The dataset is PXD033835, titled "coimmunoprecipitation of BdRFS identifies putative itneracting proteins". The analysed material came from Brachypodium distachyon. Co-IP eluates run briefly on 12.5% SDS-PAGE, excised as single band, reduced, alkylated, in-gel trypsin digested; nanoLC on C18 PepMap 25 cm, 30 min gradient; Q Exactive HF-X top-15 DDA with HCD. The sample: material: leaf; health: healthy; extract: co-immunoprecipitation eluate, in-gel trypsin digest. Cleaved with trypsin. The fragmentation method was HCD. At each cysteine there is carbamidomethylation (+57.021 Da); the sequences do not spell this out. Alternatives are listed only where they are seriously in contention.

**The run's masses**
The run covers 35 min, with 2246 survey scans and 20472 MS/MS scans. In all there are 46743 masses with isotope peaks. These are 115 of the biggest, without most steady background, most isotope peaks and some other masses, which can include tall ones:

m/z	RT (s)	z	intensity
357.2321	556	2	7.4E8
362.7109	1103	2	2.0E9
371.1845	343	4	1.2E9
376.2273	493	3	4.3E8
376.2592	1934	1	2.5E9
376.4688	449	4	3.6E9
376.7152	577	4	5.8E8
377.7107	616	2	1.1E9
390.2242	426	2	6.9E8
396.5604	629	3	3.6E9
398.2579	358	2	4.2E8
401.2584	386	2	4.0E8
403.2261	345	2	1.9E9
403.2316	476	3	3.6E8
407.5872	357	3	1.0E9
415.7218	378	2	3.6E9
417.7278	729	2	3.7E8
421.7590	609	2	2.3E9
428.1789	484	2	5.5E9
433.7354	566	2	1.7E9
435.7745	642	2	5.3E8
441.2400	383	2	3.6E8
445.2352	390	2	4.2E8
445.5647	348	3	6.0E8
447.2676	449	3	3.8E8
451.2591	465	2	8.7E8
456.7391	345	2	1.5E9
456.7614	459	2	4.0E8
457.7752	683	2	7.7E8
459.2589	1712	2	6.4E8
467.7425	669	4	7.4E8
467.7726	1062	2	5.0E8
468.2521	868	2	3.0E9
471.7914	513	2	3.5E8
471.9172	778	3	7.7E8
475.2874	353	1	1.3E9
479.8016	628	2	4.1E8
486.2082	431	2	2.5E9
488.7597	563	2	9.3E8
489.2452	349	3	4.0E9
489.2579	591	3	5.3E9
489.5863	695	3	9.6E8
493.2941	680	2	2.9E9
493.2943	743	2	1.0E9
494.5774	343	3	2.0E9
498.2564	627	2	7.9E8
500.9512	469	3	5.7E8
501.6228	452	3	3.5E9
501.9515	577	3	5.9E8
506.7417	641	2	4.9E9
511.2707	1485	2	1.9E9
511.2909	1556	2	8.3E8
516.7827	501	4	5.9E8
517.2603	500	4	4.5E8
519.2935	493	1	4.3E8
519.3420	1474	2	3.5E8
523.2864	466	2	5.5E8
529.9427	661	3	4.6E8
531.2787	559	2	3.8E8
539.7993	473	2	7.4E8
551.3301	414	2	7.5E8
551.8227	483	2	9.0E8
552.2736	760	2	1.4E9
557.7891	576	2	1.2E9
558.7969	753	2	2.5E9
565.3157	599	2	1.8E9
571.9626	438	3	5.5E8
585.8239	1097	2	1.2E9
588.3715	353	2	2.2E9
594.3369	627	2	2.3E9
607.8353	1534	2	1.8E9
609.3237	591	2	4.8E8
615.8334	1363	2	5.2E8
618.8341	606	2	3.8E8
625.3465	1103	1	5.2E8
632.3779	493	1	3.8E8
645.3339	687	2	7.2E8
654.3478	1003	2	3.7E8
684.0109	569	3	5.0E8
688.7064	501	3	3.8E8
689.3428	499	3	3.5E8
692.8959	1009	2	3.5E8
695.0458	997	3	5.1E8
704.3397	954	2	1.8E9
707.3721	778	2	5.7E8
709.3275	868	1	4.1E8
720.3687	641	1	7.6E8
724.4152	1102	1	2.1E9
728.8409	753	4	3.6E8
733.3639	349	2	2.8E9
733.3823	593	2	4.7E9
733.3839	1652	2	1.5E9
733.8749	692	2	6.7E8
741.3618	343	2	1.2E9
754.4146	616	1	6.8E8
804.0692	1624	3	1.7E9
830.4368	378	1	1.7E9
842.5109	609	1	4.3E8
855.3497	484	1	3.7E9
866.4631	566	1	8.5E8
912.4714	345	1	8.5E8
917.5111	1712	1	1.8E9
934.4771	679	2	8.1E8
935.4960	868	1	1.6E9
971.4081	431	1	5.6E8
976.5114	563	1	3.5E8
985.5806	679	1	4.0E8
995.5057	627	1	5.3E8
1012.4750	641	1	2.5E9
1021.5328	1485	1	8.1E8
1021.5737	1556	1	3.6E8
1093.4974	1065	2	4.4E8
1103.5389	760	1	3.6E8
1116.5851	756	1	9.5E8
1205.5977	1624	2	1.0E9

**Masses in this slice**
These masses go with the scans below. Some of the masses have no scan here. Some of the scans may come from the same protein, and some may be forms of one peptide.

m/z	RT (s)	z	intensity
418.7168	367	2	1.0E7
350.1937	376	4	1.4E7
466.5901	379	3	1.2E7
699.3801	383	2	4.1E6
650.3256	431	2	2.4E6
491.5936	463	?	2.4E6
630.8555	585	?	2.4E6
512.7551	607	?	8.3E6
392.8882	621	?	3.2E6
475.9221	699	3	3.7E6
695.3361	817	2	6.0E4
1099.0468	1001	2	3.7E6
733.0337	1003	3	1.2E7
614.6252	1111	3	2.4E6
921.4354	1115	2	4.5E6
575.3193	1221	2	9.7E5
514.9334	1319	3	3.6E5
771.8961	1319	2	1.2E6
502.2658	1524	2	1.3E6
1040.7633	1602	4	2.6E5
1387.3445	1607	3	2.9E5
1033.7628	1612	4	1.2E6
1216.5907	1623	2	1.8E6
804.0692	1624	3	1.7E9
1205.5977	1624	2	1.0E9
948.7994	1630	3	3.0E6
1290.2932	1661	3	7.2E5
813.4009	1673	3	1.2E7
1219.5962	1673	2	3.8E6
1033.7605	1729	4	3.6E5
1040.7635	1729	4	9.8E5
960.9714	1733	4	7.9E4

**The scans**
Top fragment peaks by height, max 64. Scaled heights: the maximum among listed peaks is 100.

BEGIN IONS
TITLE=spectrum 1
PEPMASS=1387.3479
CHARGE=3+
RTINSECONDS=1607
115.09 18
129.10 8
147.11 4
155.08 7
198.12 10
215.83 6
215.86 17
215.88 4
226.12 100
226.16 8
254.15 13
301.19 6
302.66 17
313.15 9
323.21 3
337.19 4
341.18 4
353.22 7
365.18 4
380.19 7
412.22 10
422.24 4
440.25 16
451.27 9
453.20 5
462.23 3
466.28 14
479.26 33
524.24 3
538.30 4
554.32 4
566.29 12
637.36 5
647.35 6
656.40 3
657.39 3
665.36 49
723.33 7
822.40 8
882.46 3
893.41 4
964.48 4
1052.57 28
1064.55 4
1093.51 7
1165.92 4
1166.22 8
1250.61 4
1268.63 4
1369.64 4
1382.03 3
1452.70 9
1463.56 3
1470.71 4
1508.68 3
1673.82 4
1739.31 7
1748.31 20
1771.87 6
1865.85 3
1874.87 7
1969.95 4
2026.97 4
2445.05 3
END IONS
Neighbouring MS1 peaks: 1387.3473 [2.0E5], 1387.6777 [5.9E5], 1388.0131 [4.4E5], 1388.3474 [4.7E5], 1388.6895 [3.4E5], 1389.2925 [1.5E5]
Likeliest peptide: VSPQPGVPPEEAGAAVAAESSTGTWTT(+27.99)VWTDGLTSLDRYK
Match confidence: outside chance, 15%
Other candidates: VSPQPGVPPEEAGAAVAAESSTGTWT(+27.99)TVWTDGLTSLDRYK, outside chance, 15%
Too few site-determining ions to place the modification firmly.
Protein: Ribulose bisphosphate carboxylase large chain (rbcL, B3TN59), if the peptide is right
Labelled peaks under the best match: 129.10 = y_1-H2O, 147.11 = y_1, 254.15 = int. PGV, 313.15 = int. SPQ, 380.19 = int. PQPG, 412.22 = b_4, 453.20 = int. PPEE, 466.28 = y_3, 479.26 = int. PQPGV, 566.29 = b_6, 637.36 = a_7, 647.35 = b_7-H2O, 665.36 = b_7, 882.46 = y_7, 1052.57 = y_9, 1250.61 = y_11-H2O, 1268.63 = y_11, 1739.31 = y_33-H2O²⁺, 1748.31 = y_33²⁺, 1874.87 = y_36²⁺, 1969.95 = y_16

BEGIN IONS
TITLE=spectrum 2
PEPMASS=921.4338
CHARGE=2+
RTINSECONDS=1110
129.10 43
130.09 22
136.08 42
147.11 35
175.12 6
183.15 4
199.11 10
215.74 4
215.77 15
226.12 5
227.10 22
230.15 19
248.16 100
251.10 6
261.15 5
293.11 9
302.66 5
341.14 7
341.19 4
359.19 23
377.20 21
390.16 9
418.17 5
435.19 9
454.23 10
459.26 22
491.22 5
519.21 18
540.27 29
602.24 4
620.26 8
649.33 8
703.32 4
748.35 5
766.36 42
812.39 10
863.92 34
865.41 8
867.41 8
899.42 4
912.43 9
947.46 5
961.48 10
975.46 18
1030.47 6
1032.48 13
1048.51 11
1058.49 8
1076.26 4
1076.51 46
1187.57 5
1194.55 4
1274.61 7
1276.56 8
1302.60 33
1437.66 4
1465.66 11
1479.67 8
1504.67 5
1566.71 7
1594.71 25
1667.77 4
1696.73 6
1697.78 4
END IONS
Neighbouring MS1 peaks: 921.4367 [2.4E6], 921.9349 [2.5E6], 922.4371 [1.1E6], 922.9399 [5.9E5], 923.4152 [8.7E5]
Likeliest peptide: DYRLTYYTPEYETK
Match confidence: secure, 99%
Protein: Ribulose bisphosphate carboxylase large chain (rbcL, B3TN59)
Labelled peaks: 129.10 = y_1-H2O, 130.09 = y_1-NH3, 136.08 = Y immonium, 147.11 = y_1, 199.11 = int. TP, 227.10 = int. PE, 230.15 = y_2-H2O, 248.16 = y_2, 251.10 = a_2, 293.11 = int. EY, 359.19 = y_3-H2O, 377.20 = y_3, 390.16 = int. PEY, 418.17 = b_3-NH3, 435.19 = b_3, 491.22 = int. YTPE, 519.21 = int. PEYE, 540.27 = y_4, 620.26 = int. PEYET, 649.33 = b_5, 748.35 = y_6-H2O, 766.36 = y_6, 812.39 = b_6, 863.92 = y_13²⁺, 867.41 = y_7, 912.43 = precursor-H2O²⁺, 947.46 = a_7, 975.46 = b_7, 1030.47 = y_8, 1048.51 = a_8, 1058.49 = b_8-H2O, 1076.51 = b_8, 1274.61 = a_10, 1276.56 = y_10-H2O, 1302.60 = b_10, 1437.66 = a_11, 1465.66 = b_11, 1566.71 = a_12, 1594.71 = b_12

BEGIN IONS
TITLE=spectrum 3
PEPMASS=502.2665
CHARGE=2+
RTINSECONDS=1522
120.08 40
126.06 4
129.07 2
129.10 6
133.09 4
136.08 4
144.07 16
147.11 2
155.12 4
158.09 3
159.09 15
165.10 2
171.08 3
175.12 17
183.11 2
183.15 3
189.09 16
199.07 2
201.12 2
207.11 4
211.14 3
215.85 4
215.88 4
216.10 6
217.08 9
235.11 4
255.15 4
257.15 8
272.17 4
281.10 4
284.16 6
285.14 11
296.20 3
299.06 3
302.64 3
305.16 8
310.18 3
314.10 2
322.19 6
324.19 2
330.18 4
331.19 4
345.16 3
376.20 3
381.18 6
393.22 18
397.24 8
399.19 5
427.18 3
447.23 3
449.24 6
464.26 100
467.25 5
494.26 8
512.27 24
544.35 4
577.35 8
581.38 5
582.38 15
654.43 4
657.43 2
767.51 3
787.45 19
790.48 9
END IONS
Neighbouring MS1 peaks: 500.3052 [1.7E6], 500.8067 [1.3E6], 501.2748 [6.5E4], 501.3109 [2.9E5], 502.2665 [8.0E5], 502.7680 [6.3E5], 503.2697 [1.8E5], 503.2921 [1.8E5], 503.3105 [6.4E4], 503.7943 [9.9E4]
Likeliest peptide: DTD(-18.01)ILAAFR
Match confidence: probable, 85%
Protein: Ribulose bisphosphate carboxylase large chain (rbcL, B3TN59)
Labelled peaks: 120.08 = F immonium, 158.09 = y_1-NH3, 175.12 = y_1, 189.09 = a_2, 199.07 = b_2-H2O, 217.08 = b_2, 305.16 = y_2-NH3, 314.10 = b_3, 322.19 = y_2, 324.19 = int. D(-18.01)IL, 376.20 = y_3-NH3, 393.22 = y_3, 399.19 = a_4, 427.18 = b_4, 447.23 = y_4-NH3, 464.26 = y_4, 577.35 = y_5, 787.45 = y_7

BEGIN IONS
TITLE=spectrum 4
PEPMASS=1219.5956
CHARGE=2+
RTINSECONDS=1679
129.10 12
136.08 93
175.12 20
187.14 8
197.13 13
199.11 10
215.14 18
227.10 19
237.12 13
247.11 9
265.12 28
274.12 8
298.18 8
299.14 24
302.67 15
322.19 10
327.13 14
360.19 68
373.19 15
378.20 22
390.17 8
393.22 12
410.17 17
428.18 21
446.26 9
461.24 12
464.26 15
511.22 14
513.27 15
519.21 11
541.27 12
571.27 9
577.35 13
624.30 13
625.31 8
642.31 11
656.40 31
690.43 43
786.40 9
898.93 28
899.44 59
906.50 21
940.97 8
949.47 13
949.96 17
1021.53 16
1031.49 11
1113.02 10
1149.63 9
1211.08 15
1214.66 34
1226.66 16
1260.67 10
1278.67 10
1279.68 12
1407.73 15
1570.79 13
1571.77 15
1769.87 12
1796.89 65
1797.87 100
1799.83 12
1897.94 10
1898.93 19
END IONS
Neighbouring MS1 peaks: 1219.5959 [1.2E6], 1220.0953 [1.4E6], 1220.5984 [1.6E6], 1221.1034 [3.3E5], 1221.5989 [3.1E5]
Against scan 3, this peptide measures about 1434.66 Da heavier. Shared peaks include scan 3's y_1, y_2, y_3, y_4 and y_5.
Likeliest peptide: LTYYTPEYET(+27.99)KDTDILAAFR
Match confidence: probable, 90%
Protein: Ribulose bisphosphate carboxylase large chain (rbcL, B3TN59)
Labelled peaks: 136.08 = Y immonium, 175.12 = y_1, 187.14 = a_2, 197.13 = b_2-H2O, 199.11 = int. TP, 215.14 = b_2, 227.10 = int. PE, 237.12 = int. TY-CO, 247.11 = int. TY-H2O, 265.12 = int. TY, 299.14 = int. YY-CO, 322.19 = y_2, 327.13 = int. YY, 360.19 = b_3-H2O, 378.20 = b_3, 390.17 = int. PEY, 393.22 = y_3, 410.17 = int. TYY-H2O, 428.18 = int. TYY, 464.26 = y_4, 513.27 = a_4, 519.21 = int. PEYE, 541.27 = b_4, 577.35 = y_5, 624.30 = b_5-H2O, 642.31 = b_5, 690.43 = y_6, 898.93 = y_15²⁺, 899.44 = y_15²⁺ M+1, 906.50 = y_8, 949.47 = y_16²⁺, 1021.53 = y_9, 1149.63 = y_10, 1211.08 = precursor-NH3²⁺, 1260.67 = y_11-H2O, 1278.67 = y_11, 1279.68 = y_11 M+1, 1570.79 = y_13, 1796.89 = y_15

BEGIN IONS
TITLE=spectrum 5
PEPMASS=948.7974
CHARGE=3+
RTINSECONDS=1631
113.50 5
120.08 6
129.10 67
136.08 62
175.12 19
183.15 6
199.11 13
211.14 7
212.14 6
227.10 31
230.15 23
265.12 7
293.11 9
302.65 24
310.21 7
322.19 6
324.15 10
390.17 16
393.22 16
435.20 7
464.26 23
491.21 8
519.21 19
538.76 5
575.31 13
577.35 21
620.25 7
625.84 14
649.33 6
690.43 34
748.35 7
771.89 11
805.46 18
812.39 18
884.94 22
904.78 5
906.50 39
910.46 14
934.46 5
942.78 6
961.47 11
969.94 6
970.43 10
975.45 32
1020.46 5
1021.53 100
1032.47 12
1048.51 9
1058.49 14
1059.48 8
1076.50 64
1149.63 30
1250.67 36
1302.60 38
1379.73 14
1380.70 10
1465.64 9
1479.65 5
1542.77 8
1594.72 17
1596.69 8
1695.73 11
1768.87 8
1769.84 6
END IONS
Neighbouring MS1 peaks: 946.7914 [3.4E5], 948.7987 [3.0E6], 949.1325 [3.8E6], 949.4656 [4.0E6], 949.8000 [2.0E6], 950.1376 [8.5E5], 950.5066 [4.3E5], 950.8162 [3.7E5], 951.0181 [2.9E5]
Compared with scan 2, this peptide measures about 1002.52 Da heavier. Shared peaks include that scan's b_3, b_5, b_6, b_7, b_8, b_10, b_11 and b_12. Moved by the same mass: scan 2's y_1 to 1149.63 (y_10 here), y_2 to 1250.67 (y_11 here), y_3 to 1379.73 (y_12 here), y_4 to 1542.77 (y_13 here), y_6 to 1768.87 (y_15 here).
Likeliest peptide: DYRLTYYTPEYETKDTDILAAFR
Match confidence: secure, 99%
Protein: Ribulose bisphosphate carboxylase large chain (rbcL, B3TN59)
Labelled peaks: 120.08 = F immonium, 136.08 = Y immonium, 175.12 = y_1, 199.11 = int. TP, 212.14 = int. TK-H2O, 227.10 = int. PE, 230.15 = int. TK, 265.12 = int. TY, 293.11 = int. EY, 322.19 = y_2, 390.17 = int. PEY, 393.22 = y_3, 435.20 = b_3, 464.26 = y_4, 491.21 = int. YTPE, 519.21 = int. PEYE, 538.76 = b_8²⁺, 575.31 = y_10²⁺, 577.35 = y_5, 620.25 = int. PEYET, 625.84 = y_11²⁺, 649.33 = b_5, 690.43 = y_6, 771.89 = y_13²⁺, 805.46 = y_7, 812.39 = b_6, 884.94 = y_15²⁺, 906.50 = y_8, 910.46 = y_22³⁺, 942.78 = precursor-H2O³⁺, 969.94 = b_15²⁺, 975.45 = b_7, 1020.46 = b_16²⁺, 1021.53 = y_9, 1048.51 = a_8, 1058.49 = b_8-H2O, 1059.48 = b_8-NH3, 1076.50 = b_8, 1149.63 = y_10, 1250.67 = y_11, 1302.60 = b_10, 1379.73 = y_12, 1465.64 = b_11, 1542.77 = y_13, 1594.72 = b_12, 1768.87 = y_15

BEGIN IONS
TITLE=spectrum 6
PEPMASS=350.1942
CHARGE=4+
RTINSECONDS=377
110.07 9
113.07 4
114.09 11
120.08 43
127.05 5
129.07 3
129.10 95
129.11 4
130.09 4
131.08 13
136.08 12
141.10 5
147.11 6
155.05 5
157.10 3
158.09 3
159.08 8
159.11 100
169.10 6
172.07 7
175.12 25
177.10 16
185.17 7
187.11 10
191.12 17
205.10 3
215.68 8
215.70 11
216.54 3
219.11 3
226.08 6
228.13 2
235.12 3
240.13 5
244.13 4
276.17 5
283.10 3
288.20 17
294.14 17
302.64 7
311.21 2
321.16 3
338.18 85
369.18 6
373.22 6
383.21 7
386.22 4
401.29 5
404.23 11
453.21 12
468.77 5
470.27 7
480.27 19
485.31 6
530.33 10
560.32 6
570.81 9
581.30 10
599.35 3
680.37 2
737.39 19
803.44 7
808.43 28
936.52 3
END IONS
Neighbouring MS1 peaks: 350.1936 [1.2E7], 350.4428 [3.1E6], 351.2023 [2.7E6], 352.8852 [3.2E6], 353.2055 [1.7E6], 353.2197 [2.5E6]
Likeliest peptide: ASVGFKAGVKDYR
Match confidence: secure, 99%
Protein: Ribulose bisphosphate carboxylase large chain (rbcL, B3TN59)
Labelled peaks: 120.08 = F immonium, 129.11 = R immonium, 131.08 = a_2, 136.08 = Y immonium, 158.09 = y_1-NH3, 159.08 = b_2, 175.12 = y_1, 228.13 = int. AGV, 240.13 = b_3-H2O, 244.13 = int. SVG, 321.16 = y_2-NH3, 338.18 = y_2, 404.23 = int. GFKA, 453.21 = y_3, 468.77 = y_8²⁺, 570.81 = y_10²⁺, 581.30 = y_4, 680.37 = y_5, 737.39 = y_6, 808.43 = y_7, 936.52 = y_8

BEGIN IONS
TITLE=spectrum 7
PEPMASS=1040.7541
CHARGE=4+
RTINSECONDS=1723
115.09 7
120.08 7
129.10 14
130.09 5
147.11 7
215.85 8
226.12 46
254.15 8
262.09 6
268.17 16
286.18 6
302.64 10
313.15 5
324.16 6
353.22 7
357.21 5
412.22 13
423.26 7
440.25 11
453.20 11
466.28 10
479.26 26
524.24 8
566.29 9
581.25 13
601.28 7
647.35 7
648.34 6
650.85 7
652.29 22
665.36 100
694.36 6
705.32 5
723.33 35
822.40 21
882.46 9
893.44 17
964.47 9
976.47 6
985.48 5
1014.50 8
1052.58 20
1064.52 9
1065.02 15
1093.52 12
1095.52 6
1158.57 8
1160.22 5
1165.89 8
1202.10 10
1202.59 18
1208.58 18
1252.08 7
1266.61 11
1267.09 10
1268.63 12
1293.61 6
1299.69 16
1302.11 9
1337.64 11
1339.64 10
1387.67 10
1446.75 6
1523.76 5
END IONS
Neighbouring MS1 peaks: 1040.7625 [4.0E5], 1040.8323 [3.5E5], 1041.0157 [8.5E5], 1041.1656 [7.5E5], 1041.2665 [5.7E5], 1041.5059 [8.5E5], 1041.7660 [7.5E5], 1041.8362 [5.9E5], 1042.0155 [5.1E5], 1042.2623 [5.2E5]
Likeliest peptide: VSPQPGVPPEEAGAAVAAESSTGTWTT(+27.99)VWTDGLTSLDRYK
Match confidence: outside chance, 15%
Other candidates: VSPQPGVPPEEAGAAVAAESSTGTWT(+27.99)TVWTDGLTSLDRYK, outside chance, 15%
Too few site-determining ions to place the modification firmly.
Protein: Ribulose bisphosphate carboxylase large chain (rbcL, B3TN59), if the peptide is right
Labelled peaks under the best match: 129.10 = y_1-H2O, 130.09 = y_1-NH3, 147.11 = y_1, 254.15 = int. PGV, 313.15 = int. SPQ, 324.16 = int. PPE, 412.22 = b_4, 453.20 = int. PPEE, 466.28 = y_3, 479.26 = int. PQPGV, 524.24 = int. PPEEA, 566.29 = b_6, 647.35 = b_7-H2O, 648.34 = b_7-NH3, 665.36 = b_7, 882.46 = y_7, 976.47 = y_16-H2O²⁺, 985.48 = y_16²⁺, 1052.58 = y_9, 1064.52 = y_18²⁺, 1065.02 = y_18²⁺ M+1, 1158.57 = y_20²⁺, 1165.89 = y_33³⁺, 1202.10 = y_21²⁺, 1202.59 = y_21²⁺ M+1, 1266.61 = y_22²⁺, 1268.63 = y_11, 1293.61 = y_23-NH3²⁺, 1302.11 = y_23²⁺, 1337.64 = y_24²⁺, 1387.67 = b_15

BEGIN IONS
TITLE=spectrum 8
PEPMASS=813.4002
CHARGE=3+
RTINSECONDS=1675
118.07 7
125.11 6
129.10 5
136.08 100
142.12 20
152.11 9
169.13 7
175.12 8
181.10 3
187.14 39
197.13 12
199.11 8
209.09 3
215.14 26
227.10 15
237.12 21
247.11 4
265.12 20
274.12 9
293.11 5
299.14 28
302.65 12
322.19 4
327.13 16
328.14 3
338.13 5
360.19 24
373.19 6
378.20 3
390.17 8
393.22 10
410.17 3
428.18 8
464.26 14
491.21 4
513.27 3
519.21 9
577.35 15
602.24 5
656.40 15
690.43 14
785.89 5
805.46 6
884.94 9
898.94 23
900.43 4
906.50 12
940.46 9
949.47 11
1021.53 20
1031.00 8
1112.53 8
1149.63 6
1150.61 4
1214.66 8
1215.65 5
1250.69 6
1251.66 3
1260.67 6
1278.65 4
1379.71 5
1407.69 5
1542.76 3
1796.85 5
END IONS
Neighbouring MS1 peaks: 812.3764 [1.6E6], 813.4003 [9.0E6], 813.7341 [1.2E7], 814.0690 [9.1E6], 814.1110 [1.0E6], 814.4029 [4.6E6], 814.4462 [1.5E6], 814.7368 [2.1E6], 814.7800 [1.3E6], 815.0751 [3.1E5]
The same neutral mass as scan 4, at another charge and at about the same time. Shared peaks include scan 4's y_5, y_6, y_8, y_9, y_10, y_11, y_15²⁺ and y_16²⁺.
Likeliest peptide: LTYYTPEYET(+27.99)KDTDILAAFR
Match confidence: uncertain, 60%
Other candidates: LTYYT(+27.99)PEYETKDTDILAAFR, outside chance, 10%
Too few site-determining ions to place the modification firmly.
Protein: Ribulose bisphosphate carboxylase large chain (rbcL, B3TN59), if the peptide is right
Labelled peaks under the best match: 136.08 = Y immonium, 175.12 = y_1, 181.10 = int. TP-H2O, 187.14 = a_2, 197.13 = b_2-H2O, 199.11 = int. TP, 209.09 = int. PE-H2O, 215.14 = b_2, 227.10 = int. PE, 237.12 = int. TY-CO, 247.11 = int. TY-H2O, 265.12 = int. TY, 293.11 = int. EY, 299.14 = int. YY-CO, 322.19 = y_2, 327.13 = int. YY, 360.19 = b_3-H2O, 378.20 = b_3, 390.17 = int. PEY, 393.22 = y_3, 410.17 = int. TYY-H2O, 428.18 = int. TYY, 464.26 = y_4, 491.21 = int. YTPE, 519.21 = int. PEYE, 577.35 = y_5, 690.43 = y_6, 785.89 = y_13²⁺, 805.46 = y_7, 898.94 = y_15²⁺, 906.50 = y_8, 940.46 = y_16-H2O²⁺, 949.47 = y_16²⁺, 1021.53 = y_9, 1031.00 = y_17²⁺, 1112.53 = y_18²⁺, 1149.63 = y_10, 1260.67 = y_11-H2O, 1278.65 = y_11, 1796.85 = y_15

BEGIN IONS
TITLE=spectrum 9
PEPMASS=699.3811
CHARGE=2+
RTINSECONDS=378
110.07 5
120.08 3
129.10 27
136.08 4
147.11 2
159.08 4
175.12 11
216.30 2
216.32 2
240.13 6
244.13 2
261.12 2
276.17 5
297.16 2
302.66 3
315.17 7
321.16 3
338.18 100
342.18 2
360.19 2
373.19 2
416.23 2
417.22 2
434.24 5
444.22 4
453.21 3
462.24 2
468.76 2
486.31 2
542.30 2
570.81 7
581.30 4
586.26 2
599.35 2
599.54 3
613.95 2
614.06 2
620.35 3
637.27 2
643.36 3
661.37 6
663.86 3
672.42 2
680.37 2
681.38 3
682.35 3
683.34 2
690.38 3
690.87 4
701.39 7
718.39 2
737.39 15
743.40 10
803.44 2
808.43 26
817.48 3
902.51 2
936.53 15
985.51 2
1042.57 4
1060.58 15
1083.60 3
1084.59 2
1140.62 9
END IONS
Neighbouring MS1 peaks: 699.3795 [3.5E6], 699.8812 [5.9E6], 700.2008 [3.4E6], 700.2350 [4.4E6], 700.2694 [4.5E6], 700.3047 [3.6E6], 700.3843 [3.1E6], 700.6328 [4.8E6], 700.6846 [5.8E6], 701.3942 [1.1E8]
Same neutral mass as scan 6, at another charge and at about the same time. Shared peaks include scan 6's y_3, y_4, y_5, y_6, y_7, y_8, y_8²⁺ and y_10²⁺.
Likeliest peptide: ASVGFKAGVKDYR
Match confidence: secure, 99%
Protein: Ribulose bisphosphate carboxylase large chain (rbcL, B3TN59)
Labelled peaks: 120.08 = F immonium, 136.08 = Y immonium, 159.08 = b_2, 175.12 = y_1, 240.13 = b_3-H2O, 244.13 = int. KD, 276.17 = int. FK, 297.16 = b_4-H2O, 315.17 = b_4, 321.16 = y_2-NH3, 338.18 = y_2, 360.19 = y_6-H2O²⁺, 434.24 = a_5, 444.22 = b_5-H2O, 453.21 = y_3, 462.24 = b_5, 468.76 = y_8²⁺, 542.30 = y_9²⁺, 570.81 = y_10²⁺, 581.30 = y_4, 620.35 = y_11²⁺, 643.36 = b_7-H2O, 661.37 = b_7, 663.86 = y_12²⁺, 680.37 = y_5, 690.38 = precursor-H2O²⁺, 690.87 = precursor-NH3²⁺, 718.39 = b_8, 737.39 = y_6, 808.43 = y_7, 936.53 = y_8, 1042.57 = b_11-H2O, 1060.58 = b_11, 1083.60 = y_9, 1140.62 = y_10

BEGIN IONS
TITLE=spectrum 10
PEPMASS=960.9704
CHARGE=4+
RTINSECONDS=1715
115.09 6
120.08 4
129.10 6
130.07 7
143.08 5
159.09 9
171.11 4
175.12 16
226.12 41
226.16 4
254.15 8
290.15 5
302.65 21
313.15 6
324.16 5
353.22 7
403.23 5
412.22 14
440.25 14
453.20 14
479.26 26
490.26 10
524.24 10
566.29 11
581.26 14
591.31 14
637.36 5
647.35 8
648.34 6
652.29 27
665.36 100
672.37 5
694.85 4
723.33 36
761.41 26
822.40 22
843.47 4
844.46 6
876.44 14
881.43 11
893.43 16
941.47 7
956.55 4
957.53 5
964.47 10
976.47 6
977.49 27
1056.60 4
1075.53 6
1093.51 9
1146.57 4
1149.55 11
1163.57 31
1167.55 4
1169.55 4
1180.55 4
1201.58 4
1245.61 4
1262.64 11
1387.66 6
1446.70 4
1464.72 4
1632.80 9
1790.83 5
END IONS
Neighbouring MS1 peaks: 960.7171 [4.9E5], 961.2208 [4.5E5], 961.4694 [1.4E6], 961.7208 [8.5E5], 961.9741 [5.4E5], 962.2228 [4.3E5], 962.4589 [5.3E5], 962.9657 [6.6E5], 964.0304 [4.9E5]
Likeliest peptide: VSPQPGVPPEEAGAAVAAESSTGTWTTVWTDGLTSLDR
Match confidence: probable, 90%
Protein: Ribulose bisphosphate carboxylase large chain (rbcL, B3TN59)
Labelled peaks: 115.09 = int. AA-CO, 143.08 = int. AA, 159.09 = W immonium, 171.11 = int. AV, 175.12 = y_1, 226.12 = int. PQ, 254.15 = int. PGV, 290.15 = y_2, 313.15 = int. SPQ, 324.16 = int. PPE, 403.23 = y_3, 412.22 = b_4, 453.20 = int. PPEE, 479.26 = int. PQPGV, 490.26 = y_4, 524.24 = int. PPEEA, 566.29 = b_6, 581.26 = int. PPEEAG, 591.31 = y_5, 637.36 = a_7, 647.35 = b_7-H2O, 648.34 = b_7-NH3, 665.36 = b_7, 761.41 = y_7, 876.44 = y_8, 977.49 = y_9, 1163.57 = y_10, 1169.55 = y_22-NH3²⁺, 1245.61 = b_13, 1262.64 = y_11, 1446.70 = y_13-H2O, 1464.72 = y_13, 1632.80 = y_14-H2O

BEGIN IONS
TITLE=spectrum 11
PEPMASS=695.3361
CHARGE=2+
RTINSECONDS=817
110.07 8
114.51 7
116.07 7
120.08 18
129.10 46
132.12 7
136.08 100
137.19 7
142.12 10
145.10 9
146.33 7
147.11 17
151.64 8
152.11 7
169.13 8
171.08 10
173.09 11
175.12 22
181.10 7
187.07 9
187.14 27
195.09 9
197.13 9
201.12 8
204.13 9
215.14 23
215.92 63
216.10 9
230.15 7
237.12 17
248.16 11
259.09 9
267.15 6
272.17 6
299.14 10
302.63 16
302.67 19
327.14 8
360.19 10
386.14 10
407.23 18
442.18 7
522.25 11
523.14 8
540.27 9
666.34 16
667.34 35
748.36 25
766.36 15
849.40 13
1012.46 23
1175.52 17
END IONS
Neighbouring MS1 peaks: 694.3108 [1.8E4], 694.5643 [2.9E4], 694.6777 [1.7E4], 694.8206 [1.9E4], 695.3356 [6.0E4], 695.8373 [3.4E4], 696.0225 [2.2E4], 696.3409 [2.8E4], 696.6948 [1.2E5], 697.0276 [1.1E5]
Likeliest peptide: unknown

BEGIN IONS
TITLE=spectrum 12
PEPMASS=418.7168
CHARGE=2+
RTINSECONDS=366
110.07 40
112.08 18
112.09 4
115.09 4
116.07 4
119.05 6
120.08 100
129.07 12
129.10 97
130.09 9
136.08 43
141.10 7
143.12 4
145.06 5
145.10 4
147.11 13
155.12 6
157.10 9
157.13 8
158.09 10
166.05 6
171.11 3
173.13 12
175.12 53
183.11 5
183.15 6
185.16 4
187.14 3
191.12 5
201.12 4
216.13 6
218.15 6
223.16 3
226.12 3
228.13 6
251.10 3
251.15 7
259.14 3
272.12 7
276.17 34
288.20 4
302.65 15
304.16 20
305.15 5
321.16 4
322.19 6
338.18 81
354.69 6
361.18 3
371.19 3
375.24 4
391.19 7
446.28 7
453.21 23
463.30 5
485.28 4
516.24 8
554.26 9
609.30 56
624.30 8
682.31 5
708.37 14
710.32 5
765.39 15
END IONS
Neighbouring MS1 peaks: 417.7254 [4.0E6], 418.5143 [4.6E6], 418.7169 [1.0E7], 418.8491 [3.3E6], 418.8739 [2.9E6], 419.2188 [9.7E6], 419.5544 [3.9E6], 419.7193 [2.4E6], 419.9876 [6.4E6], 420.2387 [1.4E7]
Compared with scan 9, this peptide measures about 561.33 Da lighter. The peaks in common include that scan's y_1, y_2 and y_3.
Likeliest peptide: AGVK(+27.99)DYR
Match confidence: probable, 90%
Protein: Ribulose bisphosphate carboxylase large chain (rbcL, B3TN59)
Labelled peaks: 112.09 = R-NH3 immonium, 129.07 = b_2, 136.08 = Y immonium, 158.09 = y_1-NH3, 175.12 = y_1, 228.13 = b_3, 305.15 = y_4²⁺, 321.16 = y_2-NH3, 338.18 = y_2, 354.69 = y_5²⁺, 371.19 = int. VK(+27.99)D, 453.21 = y_3, 609.30 = y_4, 708.37 = y_5, 765.39 = y_6

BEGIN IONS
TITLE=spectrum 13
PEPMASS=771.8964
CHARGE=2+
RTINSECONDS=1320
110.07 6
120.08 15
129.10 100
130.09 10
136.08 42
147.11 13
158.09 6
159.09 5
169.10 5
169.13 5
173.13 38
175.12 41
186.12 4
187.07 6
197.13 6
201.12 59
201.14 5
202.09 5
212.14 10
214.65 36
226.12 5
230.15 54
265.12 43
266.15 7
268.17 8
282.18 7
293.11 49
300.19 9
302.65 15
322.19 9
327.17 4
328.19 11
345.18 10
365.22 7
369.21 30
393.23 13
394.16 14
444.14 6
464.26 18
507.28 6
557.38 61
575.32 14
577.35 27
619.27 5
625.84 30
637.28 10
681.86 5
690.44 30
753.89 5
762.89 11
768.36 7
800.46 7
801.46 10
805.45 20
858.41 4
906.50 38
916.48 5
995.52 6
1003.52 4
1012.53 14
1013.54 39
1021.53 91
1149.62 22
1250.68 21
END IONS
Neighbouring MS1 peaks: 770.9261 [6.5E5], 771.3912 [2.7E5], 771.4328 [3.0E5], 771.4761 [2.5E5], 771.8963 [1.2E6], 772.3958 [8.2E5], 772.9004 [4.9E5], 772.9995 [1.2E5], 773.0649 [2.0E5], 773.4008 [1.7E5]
Against scan 5, this peptide measures about 1301.59 Da lighter. The peaks in common include scan 5's y_6, y_7, y_8, y_9, y_10, y_10²⁺, y_11 and y_11²⁺.
Likeliest peptide: YETKDTDILAAFR
Match confidence: secure, 99%
Protein: Ribulose bisphosphate carboxylase large chain (rbcL, B3TN59)
Labelled peaks: 120.08 = F immonium, 136.08 = Y immonium, 158.09 = y_1-NH3, 175.12 = y_1, 212.14 = int. TK-H2O, 230.15 = int. TK, 265.12 = a_2, 293.11 = b_2, 322.19 = y_2, 327.17 = int. TKD-H2O, 345.18 = int. TKD, 393.23 = y_3, 394.16 = b_3, 464.26 = y_4, 575.32 = y_10²⁺, 577.35 = y_5, 619.27 = b_5-H2O, 625.84 = y_11²⁺, 637.28 = b_5, 690.44 = y_6, 762.89 = precursor-H2O²⁺, 805.45 = y_7, 906.50 = y_8, 1003.52 = y_9-H2O, 1021.53 = y_9, 1149.62 = y_10, 1250.68 = y_11

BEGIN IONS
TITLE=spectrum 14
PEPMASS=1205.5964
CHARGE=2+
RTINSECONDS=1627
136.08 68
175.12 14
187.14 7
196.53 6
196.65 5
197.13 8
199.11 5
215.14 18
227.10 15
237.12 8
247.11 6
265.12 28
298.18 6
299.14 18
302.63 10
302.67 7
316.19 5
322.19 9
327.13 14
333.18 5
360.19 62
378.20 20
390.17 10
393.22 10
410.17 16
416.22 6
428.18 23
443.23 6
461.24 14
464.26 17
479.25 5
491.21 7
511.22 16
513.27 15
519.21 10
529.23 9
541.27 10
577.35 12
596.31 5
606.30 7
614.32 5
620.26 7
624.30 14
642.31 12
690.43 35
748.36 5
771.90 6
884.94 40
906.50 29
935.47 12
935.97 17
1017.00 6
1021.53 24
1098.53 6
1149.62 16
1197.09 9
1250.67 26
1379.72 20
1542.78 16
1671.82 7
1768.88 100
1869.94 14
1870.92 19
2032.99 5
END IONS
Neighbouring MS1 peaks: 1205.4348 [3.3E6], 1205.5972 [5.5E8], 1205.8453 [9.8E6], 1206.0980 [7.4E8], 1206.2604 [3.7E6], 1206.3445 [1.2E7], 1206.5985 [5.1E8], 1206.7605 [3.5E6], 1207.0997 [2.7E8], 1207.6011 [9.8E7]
Compared with scan 4, the neutral mass is about 28.00 Da lighter. Shared peaks include scan 4's y_2, y_3, y_4, y_5, y_6, y_8, y_9 and y_10. Moved by the same mass, divided by the ion's charge: scan 4's y_11 to 1250.67, y_13 to 1542.78, y_15 to 1768.88, y_15²⁺ to 884.94, y_16²⁺ to 935.47.
Likeliest peptide: LTYYTPEYETKDTDILAAFR
Match confidence: secure, 99%
Protein: Ribulose bisphosphate carboxylase large chain (rbcL, B3TN59)
Labelled peaks: 136.08 = Y immonium, 175.12 = y_1, 187.14 = a_2, 197.13 = b_2-H2O, 199.11 = int. TP, 215.14 = b_2, 227.10 = int. PE, 237.12 = int. TY-CO, 247.11 = int. TY-H2O, 265.12 = int. TY, 299.14 = int. YY-CO, 322.19 = y_2, 327.13 = int. YY, 360.19 = b_3-H2O, 378.20 = b_3, 390.17 = int. PEY, 393.22 = y_3, 410.17 = int. TYY-H2O, 428.18 = int. TYY, 464.26 = y_4, 491.21 = int. YTPE, 513.27 = a_4, 519.21 = int. PEYE, 529.23 = int. TYYT, 541.27 = b_4, 577.35 = y_5, 614.32 = a_5, 620.26 = int. PEYET, 624.30 = b_5-H2O, 642.31 = b_5, 690.43 = y_6, 748.36 = int. PEYETK, 771.90 = y_13²⁺, 884.94 = y_15²⁺, 906.50 = y_8, 935.47 = y_16²⁺, 935.97 = y_16²⁺ M+1, 1017.00 = y_17²⁺, 1021.53 = y_9, 1098.53 = y_18²⁺, 1149.62 = y_10, 1197.09 = precursor-NH3²⁺, 1250.67 = y_11, 1379.72 = y_12, 1542.78 = y_13, 1671.82 = y_14, 1768.88 = y_15, 1869.94 = y_16, 1870.92 = y_16 M+1, 2032.99 = y_17

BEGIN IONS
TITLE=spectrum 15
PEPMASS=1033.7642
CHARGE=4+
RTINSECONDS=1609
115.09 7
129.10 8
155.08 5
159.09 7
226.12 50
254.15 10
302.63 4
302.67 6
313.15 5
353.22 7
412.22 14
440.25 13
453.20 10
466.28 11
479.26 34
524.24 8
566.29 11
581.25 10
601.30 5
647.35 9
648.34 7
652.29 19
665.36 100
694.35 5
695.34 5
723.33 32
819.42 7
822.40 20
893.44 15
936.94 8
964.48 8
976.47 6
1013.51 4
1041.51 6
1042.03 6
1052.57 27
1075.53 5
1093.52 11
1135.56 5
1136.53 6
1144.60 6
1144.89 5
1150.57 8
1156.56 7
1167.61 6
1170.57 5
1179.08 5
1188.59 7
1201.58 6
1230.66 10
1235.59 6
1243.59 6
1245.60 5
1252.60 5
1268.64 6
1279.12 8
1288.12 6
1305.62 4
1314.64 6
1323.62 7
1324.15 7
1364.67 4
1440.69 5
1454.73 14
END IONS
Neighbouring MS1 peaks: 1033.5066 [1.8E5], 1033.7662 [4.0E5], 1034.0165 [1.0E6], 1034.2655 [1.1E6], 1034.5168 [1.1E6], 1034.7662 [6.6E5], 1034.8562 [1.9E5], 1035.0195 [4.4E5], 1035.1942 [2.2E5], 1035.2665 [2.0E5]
Against scan 10, this peptide measures about 291.18 Da heavier. The peaks in common include that scan's b_4, b_6, b_7 and b_13. Moved by the same mass: that scan's y_7 to 1052.57 (y_9 here), y_8 to 1167.61 (y_10 here), y_9 to 1268.64 (y_11 here), y_10 to 1454.73 (y_12 here).
Likeliest peptide: VSPQPGVPPEEAGAAVAAESSTGTWTTVWTDGLTSLDRYK
Match confidence: probable, 90%
Protein: Ribulose bisphosphate carboxylase large chain (rbcL, B3TN59)
Labelled peaks: 129.10 = y_1-H2O, 155.08 = int. PG, 159.09 = W immonium, 226.12 = int. PQ, 254.15 = int. PGV, 313.15 = int. SPQ, 412.22 = b_4, 453.20 = int. PPEE, 466.28 = y_3, 479.26 = int. PQPGV, 524.24 = int. PPEEA, 566.29 = b_6, 647.35 = b_7-H2O, 648.34 = b_7-NH3, 665.36 = b_7, 819.42 = y_14-NH3²⁺, 1013.51 = y_17-NH3²⁺, 1041.51 = y_18-H2O²⁺, 1052.57 = y_9, 1135.56 = y_20-H2O²⁺, 1150.57 = y_10-NH3, 1156.56 = y_33³⁺, 1167.61 = y_10, 1170.57 = b_12-H2O, 1179.08 = y_21-H2O²⁺, 1188.59 = b_12, 1243.59 = y_22-H2O²⁺, 1245.60 = b_13, 1252.60 = y_22²⁺, 1268.64 = y_11, 1279.12 = y_23-H2O²⁺, 1288.12 = y_23²⁺, 1314.64 = y_24-H2O²⁺, 1323.62 = y_24²⁺, 1364.67 = y_25-NH3²⁺, 1454.73 = y_12

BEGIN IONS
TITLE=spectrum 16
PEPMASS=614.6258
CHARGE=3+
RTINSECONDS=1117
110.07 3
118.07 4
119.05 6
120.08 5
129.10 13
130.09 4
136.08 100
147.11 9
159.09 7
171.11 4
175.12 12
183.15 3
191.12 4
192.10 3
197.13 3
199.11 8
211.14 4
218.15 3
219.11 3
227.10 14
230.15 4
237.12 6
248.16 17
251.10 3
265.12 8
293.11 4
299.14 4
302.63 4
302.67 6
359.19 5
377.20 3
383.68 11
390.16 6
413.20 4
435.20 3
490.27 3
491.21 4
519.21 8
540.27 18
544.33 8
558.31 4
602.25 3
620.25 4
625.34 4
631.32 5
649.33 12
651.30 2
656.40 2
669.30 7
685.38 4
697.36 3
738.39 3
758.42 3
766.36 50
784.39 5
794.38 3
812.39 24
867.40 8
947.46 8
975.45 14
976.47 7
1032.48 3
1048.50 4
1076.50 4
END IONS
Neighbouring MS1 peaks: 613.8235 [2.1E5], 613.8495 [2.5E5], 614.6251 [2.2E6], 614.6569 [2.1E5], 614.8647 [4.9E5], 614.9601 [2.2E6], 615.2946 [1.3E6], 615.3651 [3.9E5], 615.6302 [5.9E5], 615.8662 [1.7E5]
Same neutral mass as scan 2, in a different charge state and at about the same time. The peaks in common include that scan's b_7, b_8, y_1, y_2, y_3, y_4, y_6 and y_7.
Likeliest peptide: DYRLTYYTPEYETK
Match confidence: secure, 99%
Protein: Ribulose bisphosphate carboxylase large chain (rbcL, B3TN59)
Labelled peaks: 129.10 = y_1-H2O, 130.09 = y_1-NH3, 136.08 = Y immonium, 147.11 = y_1, 171.11 = int. TP-CO, 199.11 = int. TP, 227.10 = int. PE, 230.15 = y_2-H2O, 237.12 = int. TY-CO, 248.16 = y_2, 251.10 = a_2, 265.12 = int. TY, 293.11 = int. EY, 359.19 = y_3-H2O, 377.20 = y_3, 383.68 = y_6²⁺, 390.16 = int. PEY, 435.20 = b_3, 491.21 = int. YTPE, 519.21 = int. PEYE, 540.27 = y_4, 620.25 = int. PEYET, 631.32 = b_5-H2O, 649.33 = b_5, 651.30 = y_5-H2O, 766.36 = y_6, 784.39 = a_6, 794.38 = b_6-H2O, 812.39 = b_6, 867.40 = y_7, 947.46 = a_7, 975.45 = b_7, 1076.50 = b_8

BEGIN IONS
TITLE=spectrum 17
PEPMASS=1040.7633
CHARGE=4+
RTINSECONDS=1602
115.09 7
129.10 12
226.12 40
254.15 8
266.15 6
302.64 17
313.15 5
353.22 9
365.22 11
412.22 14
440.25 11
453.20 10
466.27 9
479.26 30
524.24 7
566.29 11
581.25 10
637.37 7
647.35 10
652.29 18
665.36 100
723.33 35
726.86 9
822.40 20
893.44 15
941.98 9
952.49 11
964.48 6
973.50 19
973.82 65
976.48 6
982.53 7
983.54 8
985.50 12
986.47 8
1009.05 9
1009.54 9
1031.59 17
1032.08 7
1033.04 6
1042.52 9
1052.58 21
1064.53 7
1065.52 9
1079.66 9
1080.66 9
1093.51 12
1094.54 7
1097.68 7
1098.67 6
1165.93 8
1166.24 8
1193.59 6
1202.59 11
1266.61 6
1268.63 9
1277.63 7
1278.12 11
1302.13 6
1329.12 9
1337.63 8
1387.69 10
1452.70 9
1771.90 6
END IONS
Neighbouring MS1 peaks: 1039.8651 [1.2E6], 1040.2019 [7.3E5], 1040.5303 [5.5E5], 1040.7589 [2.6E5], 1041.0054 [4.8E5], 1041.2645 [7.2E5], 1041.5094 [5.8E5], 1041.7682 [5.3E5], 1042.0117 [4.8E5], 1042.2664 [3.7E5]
Likeliest peptide: VSPQPGVPPEEAGAAVAAESSTGTWTT(+27.99)VWTDGLTSLDRYK
Match confidence: outside chance, 10%
Other candidates: VSPQPGVPPEEAGAAVAAESSTGTWTTVWT(+27.99)DGLTSLDRYK, outside chance, 10%; VSPQPGVPPEEAGAAVAAESSTGTWT(+27.99)TVWTDGLTSLDRYK, outside chance, 10%
Too few site-determining ions to place the modification firmly.
Protein: Ribulose bisphosphate carboxylase large chain (rbcL, B3TN59), if the peptide is right
Labelled peaks under the best match: 129.10 = y_1-H2O, 254.15 = int. PGV, 266.15 = b_3-H2O, 313.15 = int. SPQ, 412.22 = b_4, 466.27 = y_3, 479.26 = int. PQPGV, 566.29 = b_6, 637.37 = a_7, 647.35 = b_7-H2O, 665.36 = b_7, 976.48 = y_16-H2O²⁺, 985.50 = y_16²⁺, 1052.58 = y_9, 1064.53 = y_18²⁺, 1193.59 = y_21-NH3²⁺, 1266.61 = y_22²⁺, 1268.63 = y_11, 1302.13 = y_23²⁺, 1329.12 = y_24-NH3²⁺, 1337.63 = y_24²⁺, 1387.69 = b_15

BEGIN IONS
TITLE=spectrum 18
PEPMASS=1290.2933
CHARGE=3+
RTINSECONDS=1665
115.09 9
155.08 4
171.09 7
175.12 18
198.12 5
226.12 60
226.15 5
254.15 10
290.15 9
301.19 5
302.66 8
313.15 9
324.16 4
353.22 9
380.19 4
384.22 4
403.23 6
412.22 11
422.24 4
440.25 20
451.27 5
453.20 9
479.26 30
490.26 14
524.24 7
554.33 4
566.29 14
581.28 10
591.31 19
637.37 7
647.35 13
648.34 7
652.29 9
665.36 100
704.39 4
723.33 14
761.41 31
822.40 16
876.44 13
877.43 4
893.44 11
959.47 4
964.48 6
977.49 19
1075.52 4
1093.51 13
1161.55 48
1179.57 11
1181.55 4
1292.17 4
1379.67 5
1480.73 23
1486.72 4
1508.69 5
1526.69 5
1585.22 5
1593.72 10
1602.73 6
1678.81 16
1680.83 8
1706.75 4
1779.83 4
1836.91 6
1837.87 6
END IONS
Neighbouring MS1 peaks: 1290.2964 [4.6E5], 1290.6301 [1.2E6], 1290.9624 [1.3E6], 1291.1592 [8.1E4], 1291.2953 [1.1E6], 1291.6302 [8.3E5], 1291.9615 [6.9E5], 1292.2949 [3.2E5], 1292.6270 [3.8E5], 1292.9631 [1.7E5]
Likeliest peptide: VSPQPGVPPEEAGAAVAAESSTGTWTT(+27.99)VWTDGLTSLDR
Match confidence: outside chance, 20%
Other candidates: VSPQPGVPPEEAGAAVAAESSTGTWT(+27.99)TVWTDGLTSLDR, outside chance, 15%
Too few site-determining ions to place the modification firmly.
Protein: Ribulose bisphosphate carboxylase large chain (rbcL, B3TN59), if the peptide is right
Labelled peaks under the best match: 155.08 = int. PG, 175.12 = y_1, 198.12 = int. PQ-CO, 226.12 = int. PQ, 254.15 = int. PGV, 290.15 = y_2, 313.15 = int. SPQ, 324.16 = int. PPE, 380.19 = int. PQPG, 384.22 = a_4, 403.23 = y_3, 412.22 = b_4, 453.20 = int. PPEE, 479.26 = int. PQPGV, 490.26 = y_4, 524.24 = int. PPEEA, 566.29 = b_6, 591.31 = y_5, 637.37 = a_7, 647.35 = b_7-H2O, 665.36 = b_7, 704.39 = y_6, 761.41 = y_7, 876.44 = y_8, 959.47 = y_9-H2O, 977.49 = y_9, 1678.81 = y_14

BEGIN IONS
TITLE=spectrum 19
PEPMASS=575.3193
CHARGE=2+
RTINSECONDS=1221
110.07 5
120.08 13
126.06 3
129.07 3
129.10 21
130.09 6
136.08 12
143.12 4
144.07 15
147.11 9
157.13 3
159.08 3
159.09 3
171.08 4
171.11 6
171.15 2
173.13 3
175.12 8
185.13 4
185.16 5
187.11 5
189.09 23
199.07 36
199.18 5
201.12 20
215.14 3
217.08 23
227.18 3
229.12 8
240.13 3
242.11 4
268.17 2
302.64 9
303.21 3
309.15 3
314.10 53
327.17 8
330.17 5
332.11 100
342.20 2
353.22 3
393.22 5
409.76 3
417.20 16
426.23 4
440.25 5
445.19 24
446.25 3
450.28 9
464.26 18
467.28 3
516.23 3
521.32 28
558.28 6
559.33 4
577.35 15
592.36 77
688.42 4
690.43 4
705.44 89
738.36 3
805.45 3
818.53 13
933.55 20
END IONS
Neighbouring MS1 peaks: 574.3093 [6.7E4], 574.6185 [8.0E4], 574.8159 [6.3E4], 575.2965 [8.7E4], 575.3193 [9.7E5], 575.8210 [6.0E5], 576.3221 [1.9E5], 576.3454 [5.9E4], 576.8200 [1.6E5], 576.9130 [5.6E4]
Likeliest peptide: not identified

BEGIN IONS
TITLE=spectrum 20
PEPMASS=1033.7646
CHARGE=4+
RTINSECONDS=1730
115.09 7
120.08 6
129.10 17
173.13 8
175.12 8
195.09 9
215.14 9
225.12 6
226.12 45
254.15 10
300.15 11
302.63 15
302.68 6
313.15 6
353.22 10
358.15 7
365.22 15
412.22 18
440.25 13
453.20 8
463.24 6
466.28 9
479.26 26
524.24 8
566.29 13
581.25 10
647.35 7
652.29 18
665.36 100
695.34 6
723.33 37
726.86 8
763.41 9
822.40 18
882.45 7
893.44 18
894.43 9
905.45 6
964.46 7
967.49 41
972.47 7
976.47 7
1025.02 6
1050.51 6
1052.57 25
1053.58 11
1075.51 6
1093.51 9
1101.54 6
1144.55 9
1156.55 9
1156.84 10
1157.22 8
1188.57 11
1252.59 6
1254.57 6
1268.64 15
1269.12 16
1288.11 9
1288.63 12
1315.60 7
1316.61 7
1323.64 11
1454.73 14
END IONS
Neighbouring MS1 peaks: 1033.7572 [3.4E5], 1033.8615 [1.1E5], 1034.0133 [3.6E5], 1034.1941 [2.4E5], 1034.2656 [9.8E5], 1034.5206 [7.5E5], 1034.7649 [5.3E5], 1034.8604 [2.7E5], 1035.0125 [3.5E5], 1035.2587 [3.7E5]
Same precursor as scan 15, but 2 min later. Shared peaks include scan 15's y_3, y_9, y_11, y_12, y_22²⁺, y_23²⁺, y_24²⁺ and y_33³⁺.
Likeliest peptide: VSPQPGVPPEEAGAAVAAESSTGTWTTVWTDGLTSLDRYK
Match confidence: probable, 90%
Protein: Ribulose bisphosphate carboxylase large chain (rbcL, B3TN59)
Labelled peaks: 129.10 = y_1-H2O, 225.12 = y_3-NH3²⁺, 412.22 = b_4, 466.28 = y_3, 566.29 = b_6, 581.25 = int. PPEEAG, 647.35 = b_7-H2O, 665.36 = b_7, 763.41 = y_6-H2O, 882.45 = y_7, 1050.51 = y_18²⁺, 1052.57 = y_9, 1144.55 = y_20²⁺, 1156.55 = y_33³⁺, 1188.57 = b_12, 1252.59 = y_22²⁺, 1268.64 = y_11, 1288.11 = y_23²⁺, 1323.64 = y_24²⁺, 1454.73 = y_12

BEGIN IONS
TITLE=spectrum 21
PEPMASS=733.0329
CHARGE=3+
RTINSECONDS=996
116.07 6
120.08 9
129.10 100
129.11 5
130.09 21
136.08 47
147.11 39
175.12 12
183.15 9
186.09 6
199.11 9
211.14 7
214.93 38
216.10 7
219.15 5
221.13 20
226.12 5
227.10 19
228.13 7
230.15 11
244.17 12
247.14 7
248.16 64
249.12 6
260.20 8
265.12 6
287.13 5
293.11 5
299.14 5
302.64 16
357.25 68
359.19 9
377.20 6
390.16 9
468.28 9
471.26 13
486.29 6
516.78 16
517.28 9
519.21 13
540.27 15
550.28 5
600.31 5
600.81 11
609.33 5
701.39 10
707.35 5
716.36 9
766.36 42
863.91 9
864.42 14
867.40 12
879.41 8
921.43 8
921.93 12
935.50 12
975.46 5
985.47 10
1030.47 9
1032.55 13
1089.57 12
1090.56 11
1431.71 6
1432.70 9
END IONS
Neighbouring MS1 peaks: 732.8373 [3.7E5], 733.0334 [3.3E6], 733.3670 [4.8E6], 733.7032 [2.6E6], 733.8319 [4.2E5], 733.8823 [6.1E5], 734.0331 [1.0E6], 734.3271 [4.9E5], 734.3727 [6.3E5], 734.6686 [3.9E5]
Relative to scan 16, this peptide measures about 355.22 Da heavier. Shared peaks include scan 16's y_1, y_2, y_3, y_4, y_6 and y_7. Moved by the same mass: that scan's b_8 to 1431.71 (b_12 here).
Likeliest peptide: AGVKDYRLTYYTPEYETK
Match confidence: secure, 99%
Protein: Ribulose bisphosphate carboxylase large chain (rbcL, B3TN59)
Labelled peaks: 116.07 = y_2-NH3²⁺, 129.10 = y_1-H2O, 129.11 = R immonium, 130.09 = y_1-NH3, 136.08 = Y immonium, 147.11 = y_1, 228.13 = b_3, 230.15 = y_2-H2O, 248.16 = y_2, 359.19 = y_3-H2O, 377.20 = y_3, 390.16 = int. PEY, 471.26 = b_5, 519.21 = int. PEYE, 540.27 = y_4, 707.35 = b_12-H2O²⁺, 716.36 = b_12²⁺, 766.36 = y_6, 863.91 = y_13²⁺, 864.42 = y_13²⁺ M+1, 867.40 = y_7, 921.43 = y_14²⁺, 921.93 = y_14²⁺ M+1, 975.46 = b_16²⁺, 985.47 = y_15²⁺, 1030.47 = y_8, 1431.71 = b_12

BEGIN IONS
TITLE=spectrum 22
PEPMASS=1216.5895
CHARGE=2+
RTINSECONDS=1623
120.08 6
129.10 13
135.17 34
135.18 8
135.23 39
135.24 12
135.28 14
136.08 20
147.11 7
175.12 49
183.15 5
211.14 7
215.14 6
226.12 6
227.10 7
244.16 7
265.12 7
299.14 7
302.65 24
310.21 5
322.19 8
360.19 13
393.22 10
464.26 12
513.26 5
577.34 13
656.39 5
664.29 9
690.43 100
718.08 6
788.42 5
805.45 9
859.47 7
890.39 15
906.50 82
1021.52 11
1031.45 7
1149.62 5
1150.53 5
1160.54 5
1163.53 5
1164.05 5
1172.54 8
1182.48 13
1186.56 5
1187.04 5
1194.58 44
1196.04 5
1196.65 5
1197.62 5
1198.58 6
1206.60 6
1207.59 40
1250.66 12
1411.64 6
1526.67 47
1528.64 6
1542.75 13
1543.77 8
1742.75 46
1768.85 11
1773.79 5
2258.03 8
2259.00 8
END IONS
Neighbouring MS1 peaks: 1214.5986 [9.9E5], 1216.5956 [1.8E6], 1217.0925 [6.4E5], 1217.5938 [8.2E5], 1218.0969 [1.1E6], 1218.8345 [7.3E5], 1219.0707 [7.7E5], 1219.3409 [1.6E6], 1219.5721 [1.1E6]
Likeliest peptide: unknown

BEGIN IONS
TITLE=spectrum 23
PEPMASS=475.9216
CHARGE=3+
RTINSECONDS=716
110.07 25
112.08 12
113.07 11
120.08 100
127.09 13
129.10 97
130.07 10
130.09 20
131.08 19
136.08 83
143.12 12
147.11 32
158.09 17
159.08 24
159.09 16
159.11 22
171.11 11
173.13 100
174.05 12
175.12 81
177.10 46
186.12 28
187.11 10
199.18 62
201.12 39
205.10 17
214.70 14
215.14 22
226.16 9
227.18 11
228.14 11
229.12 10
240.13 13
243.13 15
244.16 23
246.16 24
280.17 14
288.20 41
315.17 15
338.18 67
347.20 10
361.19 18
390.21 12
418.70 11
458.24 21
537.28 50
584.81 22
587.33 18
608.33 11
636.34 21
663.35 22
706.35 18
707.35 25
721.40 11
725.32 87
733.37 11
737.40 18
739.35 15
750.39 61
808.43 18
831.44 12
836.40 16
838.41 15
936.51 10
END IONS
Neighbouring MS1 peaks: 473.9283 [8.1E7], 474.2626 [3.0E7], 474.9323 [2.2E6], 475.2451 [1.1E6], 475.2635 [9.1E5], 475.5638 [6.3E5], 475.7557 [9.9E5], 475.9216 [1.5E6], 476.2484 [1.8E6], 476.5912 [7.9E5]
Compared with scan 6, the neutral mass is about 28.00 Da heavier. Recurring here: that scan's b_2, y_1, y_2, y_6 and y_7. Shifted by that mass, divided by the ion's charge: that scan's y_10²⁺ to 584.81.
Likeliest peptide: ASVGFK(+27.99)AGVKDYR
Match confidence: probable, 85%
Protein: Ribulose bisphosphate carboxylase large chain (rbcL, B3TN59)
Labelled peaks: 120.08 = F immonium, 131.08 = a_2, 136.08 = Y immonium, 158.09 = y_1-NH3, 159.08 = b_2, 175.12 = y_1, 228.14 = int. AGV, 240.13 = b_3-H2O, 315.17 = b_4, 338.18 = y_2, 361.19 = int. GFK(+27.99), 390.21 = y_10³⁺, 584.81 = y_10²⁺, 663.35 = y_5-NH3, 737.40 = y_6, 808.43 = y_7

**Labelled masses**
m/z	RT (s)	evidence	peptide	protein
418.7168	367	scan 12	AGVK(+27.99)DYR	rbcL
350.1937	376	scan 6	ASVGFKAGVKDYR	rbcL
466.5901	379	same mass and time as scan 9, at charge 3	ASVGFKAGVKDYR	rbcL
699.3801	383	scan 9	ASVGFKAGVKDYR	rbcL
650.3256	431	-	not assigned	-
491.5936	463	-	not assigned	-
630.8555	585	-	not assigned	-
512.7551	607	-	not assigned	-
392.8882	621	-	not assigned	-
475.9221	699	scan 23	ASVGFK(+27.99)AGVKDYR	rbcL
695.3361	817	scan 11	not assigned	-
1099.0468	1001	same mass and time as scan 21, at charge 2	AGVKDYRLTYYTPEYETK	rbcL
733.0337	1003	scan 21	AGVKDYRLTYYTPEYETK	rbcL
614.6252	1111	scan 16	DYRLTYYTPEYETK	rbcL
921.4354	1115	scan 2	DYRLTYYTPEYETK	rbcL
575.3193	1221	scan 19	not assigned	-
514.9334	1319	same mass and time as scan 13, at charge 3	YETKDTDILAAFR	rbcL
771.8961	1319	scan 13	YETKDTDILAAFR	rbcL
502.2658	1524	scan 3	DTD(-18.01)ILAAFR	rbcL
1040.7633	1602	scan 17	VSPQPGVPPEEAGAAVAAESSTGTWTT(+27.99)VWTDGLTSLDRYK (only a guess)	rbcL, if the peptide is right
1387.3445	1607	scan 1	VSPQPGVPPEEAGAAVAAESSTGTWTT(+27.99)VWTDGLTSLDRYK (only a guess)	rbcL, if the peptide is right
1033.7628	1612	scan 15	VSPQPGVPPEEAGAAVAAESSTGTWTTVWTDGLTSLDRYK	rbcL
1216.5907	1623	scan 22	not assigned	-
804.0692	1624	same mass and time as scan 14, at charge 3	LTYYTPEYETKDTDILAAFR	rbcL
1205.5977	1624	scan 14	LTYYTPEYETKDTDILAAFR	rbcL
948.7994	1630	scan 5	DYRLTYYTPEYETKDTDILAAFR	rbcL
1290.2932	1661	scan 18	VSPQPGVPPEEAGAAVAAESSTGTWTT(+27.99)VWTDGLTSLDR (only a guess)	rbcL, if the peptide is right
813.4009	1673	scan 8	LTYYTPEYET(+27.99)KDTDILAAFR (uncertain)	rbcL, if the peptide is right
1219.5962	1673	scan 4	LTYYTPEYET(+27.99)KDTDILAAFR	rbcL
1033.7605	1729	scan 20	VSPQPGVPPEEAGAAVAAESSTGTWTTVWTDGLTSLDRYK	rbcL
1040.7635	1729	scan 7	VSPQPGVPPEEAGAAVAAESSTGTWTT(+27.99)VWTDGLTSLDRYK (only a guess)	rbcL, if the peptide is right
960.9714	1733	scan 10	VSPQPGVPPEEAGAAVAAESSTGTWTTVWTDGLTSLDR	rbcL

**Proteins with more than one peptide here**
- Scans 2, 3, 4, 5, 6, 9, 10, 12, 13, 14, 15, 16, 20, 21 and 23: 10 peptides of Ribulose bisphosphate carboxylase large chain (rbcL, B3TN59). These scans cover residues 9-81 of its 476 residues. Scans 1, 7, 8, 17 and 18 may belong here too.